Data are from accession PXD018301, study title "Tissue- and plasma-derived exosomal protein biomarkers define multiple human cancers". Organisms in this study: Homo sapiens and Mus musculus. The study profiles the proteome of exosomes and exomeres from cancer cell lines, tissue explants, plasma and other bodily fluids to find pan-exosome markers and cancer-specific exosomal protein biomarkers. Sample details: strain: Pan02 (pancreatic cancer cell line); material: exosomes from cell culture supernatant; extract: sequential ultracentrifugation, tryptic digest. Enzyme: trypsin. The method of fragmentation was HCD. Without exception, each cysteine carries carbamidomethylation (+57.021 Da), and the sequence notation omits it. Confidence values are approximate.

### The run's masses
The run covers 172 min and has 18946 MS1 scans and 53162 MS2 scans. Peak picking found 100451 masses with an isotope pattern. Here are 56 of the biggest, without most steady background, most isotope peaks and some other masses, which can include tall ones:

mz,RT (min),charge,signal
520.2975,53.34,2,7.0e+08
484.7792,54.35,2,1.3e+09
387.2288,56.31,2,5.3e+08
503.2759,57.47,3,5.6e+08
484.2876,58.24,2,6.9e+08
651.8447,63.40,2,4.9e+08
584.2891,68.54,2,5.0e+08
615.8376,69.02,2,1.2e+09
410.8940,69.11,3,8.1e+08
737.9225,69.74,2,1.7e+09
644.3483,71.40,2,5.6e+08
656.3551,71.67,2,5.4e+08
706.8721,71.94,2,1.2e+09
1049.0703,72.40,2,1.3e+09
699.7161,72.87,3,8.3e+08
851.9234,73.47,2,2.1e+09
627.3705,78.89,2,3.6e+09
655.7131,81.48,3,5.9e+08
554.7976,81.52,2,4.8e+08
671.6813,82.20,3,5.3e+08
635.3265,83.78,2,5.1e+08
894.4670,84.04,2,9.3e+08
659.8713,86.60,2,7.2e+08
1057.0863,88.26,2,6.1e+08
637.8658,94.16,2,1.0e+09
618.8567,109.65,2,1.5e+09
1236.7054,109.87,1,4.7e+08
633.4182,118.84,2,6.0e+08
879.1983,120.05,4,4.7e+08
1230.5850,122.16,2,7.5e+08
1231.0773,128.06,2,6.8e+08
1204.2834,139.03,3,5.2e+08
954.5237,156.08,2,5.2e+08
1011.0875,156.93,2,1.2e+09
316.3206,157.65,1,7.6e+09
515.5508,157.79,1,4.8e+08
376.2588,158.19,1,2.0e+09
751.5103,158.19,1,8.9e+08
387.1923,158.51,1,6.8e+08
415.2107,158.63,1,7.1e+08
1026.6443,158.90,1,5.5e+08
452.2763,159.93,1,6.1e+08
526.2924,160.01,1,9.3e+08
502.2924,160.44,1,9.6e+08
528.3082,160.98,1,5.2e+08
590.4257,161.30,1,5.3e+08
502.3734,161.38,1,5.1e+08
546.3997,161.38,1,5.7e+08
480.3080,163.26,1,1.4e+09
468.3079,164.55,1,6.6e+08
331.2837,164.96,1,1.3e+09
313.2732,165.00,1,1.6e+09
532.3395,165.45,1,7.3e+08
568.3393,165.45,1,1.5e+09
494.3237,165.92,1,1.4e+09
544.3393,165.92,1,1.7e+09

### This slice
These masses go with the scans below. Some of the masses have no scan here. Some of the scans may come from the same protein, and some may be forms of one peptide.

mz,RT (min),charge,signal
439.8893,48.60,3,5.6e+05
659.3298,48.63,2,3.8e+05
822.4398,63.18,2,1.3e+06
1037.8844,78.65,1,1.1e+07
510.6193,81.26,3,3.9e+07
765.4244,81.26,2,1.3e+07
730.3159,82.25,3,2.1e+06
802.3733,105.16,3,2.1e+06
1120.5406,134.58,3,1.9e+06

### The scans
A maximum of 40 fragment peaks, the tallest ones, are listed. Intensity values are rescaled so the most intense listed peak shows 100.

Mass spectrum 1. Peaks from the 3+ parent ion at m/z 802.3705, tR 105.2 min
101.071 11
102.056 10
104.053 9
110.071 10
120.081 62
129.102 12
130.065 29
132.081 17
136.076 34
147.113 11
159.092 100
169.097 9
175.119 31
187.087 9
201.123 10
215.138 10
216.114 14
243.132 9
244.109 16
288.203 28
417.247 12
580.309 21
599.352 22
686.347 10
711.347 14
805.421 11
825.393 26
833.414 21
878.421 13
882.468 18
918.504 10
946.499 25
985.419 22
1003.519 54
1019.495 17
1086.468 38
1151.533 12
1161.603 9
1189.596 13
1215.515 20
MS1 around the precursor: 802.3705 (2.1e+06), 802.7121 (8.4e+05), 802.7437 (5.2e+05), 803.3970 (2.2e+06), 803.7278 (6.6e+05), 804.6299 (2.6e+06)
Top candidate: AERVETFLGWETCNMYELR with an M+1 precursor
Reliability: 99%
What each peak is:
mz,ion
102.056,imm. E
104.053,imm. M
120.081,imm. F
136.076,imm. Y
159.092,imm. W
175.119,y1
215.138,int. EL-CO
216.114,int. GW-CO
243.132,int. EL
244.109,int. GW
288.203,y2
417.247,y3
580.309,y4
686.347,b6
711.347,y5
805.421,a7
825.393,y6
833.414,b7
918.504,a8
946.499,b8
985.419,y7
1003.519,b9
1086.468,y8
1161.603,a10
1189.596,b10
1215.515,y9

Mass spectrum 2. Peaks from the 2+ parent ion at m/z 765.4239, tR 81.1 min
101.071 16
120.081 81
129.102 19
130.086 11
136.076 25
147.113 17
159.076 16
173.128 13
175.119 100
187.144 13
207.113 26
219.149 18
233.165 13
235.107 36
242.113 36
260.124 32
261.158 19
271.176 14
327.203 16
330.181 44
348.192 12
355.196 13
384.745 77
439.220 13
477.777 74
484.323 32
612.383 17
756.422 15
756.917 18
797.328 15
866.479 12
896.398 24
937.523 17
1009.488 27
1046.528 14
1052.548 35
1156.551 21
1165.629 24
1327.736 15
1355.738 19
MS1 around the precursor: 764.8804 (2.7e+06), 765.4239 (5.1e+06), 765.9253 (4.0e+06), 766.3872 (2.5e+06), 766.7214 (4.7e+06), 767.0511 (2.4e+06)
Top candidate: FSILDADRQPVLR
Reliability: 99%
What each peak is:
mz,ion
101.071,imm. Q
120.081,imm. F
175.119,y1
207.113,a2
235.107,b2
271.176,y2-NH3
330.181,b3-H2O
348.192,b3
384.745,y6++
477.777,y8++
484.323,y4
612.383,y5
756.422,precursor-H2O++
756.917,precursor-NH3++
866.479,y7-NH3
937.523,y8-NH3
1046.528,b9
1052.548,y9-NH3
1165.629,y10-NH3
1327.736,a12
1355.738,b12

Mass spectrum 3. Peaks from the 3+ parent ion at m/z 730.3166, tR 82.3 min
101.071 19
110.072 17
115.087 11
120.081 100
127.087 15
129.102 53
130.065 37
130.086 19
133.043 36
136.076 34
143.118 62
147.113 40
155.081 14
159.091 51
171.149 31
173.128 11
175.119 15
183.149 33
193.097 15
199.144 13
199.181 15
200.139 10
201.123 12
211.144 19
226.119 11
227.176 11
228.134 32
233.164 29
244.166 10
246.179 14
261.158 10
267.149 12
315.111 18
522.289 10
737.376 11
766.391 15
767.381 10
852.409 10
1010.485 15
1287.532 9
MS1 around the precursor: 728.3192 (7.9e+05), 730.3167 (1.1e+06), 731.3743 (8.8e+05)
Top candidate: VVGPCWTCGCGTDTNFEVK with an M+2 precursor
Reliability: 90%
What each peak is:
mz,ion
120.081,imm. F
129.102,y1-H2O
130.086,y1-NH3
133.043,imm. C(cam)
147.113,y1
159.091,imm. W
171.149,a2
199.144,b2
246.179,y2
315.111,int. GPC
522.289,y4
737.376,y6
852.409,y7
1010.485,y9

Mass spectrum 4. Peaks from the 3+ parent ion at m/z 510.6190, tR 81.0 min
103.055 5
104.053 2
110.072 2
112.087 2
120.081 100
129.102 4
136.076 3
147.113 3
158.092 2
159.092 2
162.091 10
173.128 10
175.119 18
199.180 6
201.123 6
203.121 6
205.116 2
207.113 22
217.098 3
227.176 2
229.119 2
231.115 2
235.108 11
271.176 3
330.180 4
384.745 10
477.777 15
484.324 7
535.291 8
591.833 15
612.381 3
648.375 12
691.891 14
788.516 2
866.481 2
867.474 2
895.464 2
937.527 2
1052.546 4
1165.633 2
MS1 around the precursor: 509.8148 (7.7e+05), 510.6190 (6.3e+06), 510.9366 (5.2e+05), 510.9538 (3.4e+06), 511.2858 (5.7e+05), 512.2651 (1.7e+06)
Same neutral mass as scan 2, in a different charge state and at about the same time. Recurring here: scan 2's b2, y1, y4, y5, y6++ and y8++.
Top candidate: FSILDADRQPVLR
Reliability: 99%
What each peak is:
mz,ion
112.087,imm. R-NH3
120.081,imm. F
158.092,y1-NH3
173.128,int. SI-CO
175.119,y1
199.180,int. IL-CO
201.123,int. SI
207.113,a2
217.098,b2-H2O
227.176,int. IL
229.119,int. LD
235.108,b2
271.176,y2-NH3
330.180,b3-H2O
384.745,y6++
477.777,y8++
484.324,y4
535.291,y9++
591.833,y10++
612.381,y5
648.375,y11++
691.891,y12++
866.481,y7-NH3
937.527,y8-NH3
1052.546,y9-NH3
1165.633,y10-NH3

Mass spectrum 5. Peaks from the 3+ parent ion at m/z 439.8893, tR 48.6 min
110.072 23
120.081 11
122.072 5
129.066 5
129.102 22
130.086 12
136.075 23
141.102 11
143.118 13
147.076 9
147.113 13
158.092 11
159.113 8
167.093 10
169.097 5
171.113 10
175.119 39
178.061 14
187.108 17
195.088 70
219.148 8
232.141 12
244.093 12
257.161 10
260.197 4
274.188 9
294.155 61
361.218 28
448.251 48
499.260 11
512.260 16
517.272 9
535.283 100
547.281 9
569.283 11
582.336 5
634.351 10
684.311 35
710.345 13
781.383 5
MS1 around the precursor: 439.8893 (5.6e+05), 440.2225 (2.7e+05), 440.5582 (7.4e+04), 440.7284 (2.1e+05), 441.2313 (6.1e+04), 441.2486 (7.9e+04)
Top candidate: GHVFAGDVSSSVR
Reliability: 99%
What each peak is:
mz,ion
110.072,imm. H
120.081,imm. F
129.066,int. AG
158.092,y1-NH3
159.113,int. VS-CO
167.093,a2
169.097,int. VS-H2O
175.119,y1
187.108,int. VS
195.088,b2
244.093,int. AGD
257.161,y2-NH3
274.188,y2
294.155,b3
361.218,y3
448.251,y4
512.260,b5
517.272,y5-H2O
535.283,y5
569.283,b6
634.351,y6
684.311,b7

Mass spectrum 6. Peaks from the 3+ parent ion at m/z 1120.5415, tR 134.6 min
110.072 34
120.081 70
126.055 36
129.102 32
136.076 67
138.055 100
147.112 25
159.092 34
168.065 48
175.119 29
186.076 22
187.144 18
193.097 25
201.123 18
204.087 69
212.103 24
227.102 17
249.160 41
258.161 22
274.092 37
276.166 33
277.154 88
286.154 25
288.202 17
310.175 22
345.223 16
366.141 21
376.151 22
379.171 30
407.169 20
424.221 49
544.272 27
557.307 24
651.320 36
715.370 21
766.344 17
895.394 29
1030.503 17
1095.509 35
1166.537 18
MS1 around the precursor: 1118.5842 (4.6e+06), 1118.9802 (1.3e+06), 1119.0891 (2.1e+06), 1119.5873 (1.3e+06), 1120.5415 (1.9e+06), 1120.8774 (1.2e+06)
Top candidate: IYFMPWTPYRTDTLIEYASLEDFQNSR with an M+3 precursor
Reliability: 90%
What each peak is:
mz,ion
120.081,imm. F
136.076,imm. Y
159.092,imm. W
175.119,y1
249.160,a2
277.154,b2
424.221,b3
651.320,y5
766.344,y6
895.394,y7
1095.509,y9
1166.537,y10

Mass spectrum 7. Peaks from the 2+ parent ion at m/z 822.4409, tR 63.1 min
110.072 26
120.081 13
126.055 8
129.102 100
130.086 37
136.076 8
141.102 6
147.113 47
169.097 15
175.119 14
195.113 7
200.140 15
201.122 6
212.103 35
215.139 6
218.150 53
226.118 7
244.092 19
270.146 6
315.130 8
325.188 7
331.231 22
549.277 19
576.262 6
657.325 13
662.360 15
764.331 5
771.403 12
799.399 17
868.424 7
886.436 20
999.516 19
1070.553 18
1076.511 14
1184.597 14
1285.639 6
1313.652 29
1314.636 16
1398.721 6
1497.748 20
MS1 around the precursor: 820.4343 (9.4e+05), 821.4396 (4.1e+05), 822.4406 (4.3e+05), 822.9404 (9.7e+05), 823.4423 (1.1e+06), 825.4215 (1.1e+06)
Top candidate: IRSGENAASLANELAK
Reliability: 99%
What each peak is:
mz,ion
129.102,y1-H2O
130.086,y1-NH3
147.113,y1
200.140,y2-H2O
201.122,y2-NH3
218.150,y2
244.092,int. EN
315.130,int. ENA
331.231,y3
657.325,b6
771.403,a8
799.399,b8
868.424,b9-H2O
886.436,b9
999.516,b10
1070.553,b11
1184.597,b12
1285.639,a13
1313.652,b13
1497.748,b15

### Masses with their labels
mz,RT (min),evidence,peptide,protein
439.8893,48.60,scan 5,GHVFAGDVSSSVR,Adgrl2
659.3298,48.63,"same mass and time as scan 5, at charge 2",GHVFAGDVSSSVR,Adgrl2
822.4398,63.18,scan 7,IRSGENAASLANELAK,Adgrl2
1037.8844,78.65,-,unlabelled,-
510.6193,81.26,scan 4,FSILDADRQPVLR,Plscr3
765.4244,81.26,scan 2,FSILDADRQPVLR,Plscr3
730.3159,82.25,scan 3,VVGPCWTCGCGTDTNFEVK with an M+2 precursor,Plscr3
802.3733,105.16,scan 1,AERVETFLGWETCNMYELR with an M+1 precursor,Plscr3
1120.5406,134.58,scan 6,IYFMPWTPYRTDTLIEYASLEDFQNSR with an M+3 precursor,Adgrl2

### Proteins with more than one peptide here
- Scans 1, 2, 3 and 4: 3 peptides of Phospholipid scramblase 3 (Plscr3, Q9JIZ9). These scans cover residues 92-110 and 195-226 of its 296 residues.
- Scans 5, 6 and 7: 3 peptides of Adhesion G protein-coupled receptor L2 (Adgrl2, Q8JZZ7). These scans cover residues 174-200, 537-552 and 556-568 of its 1487 residues.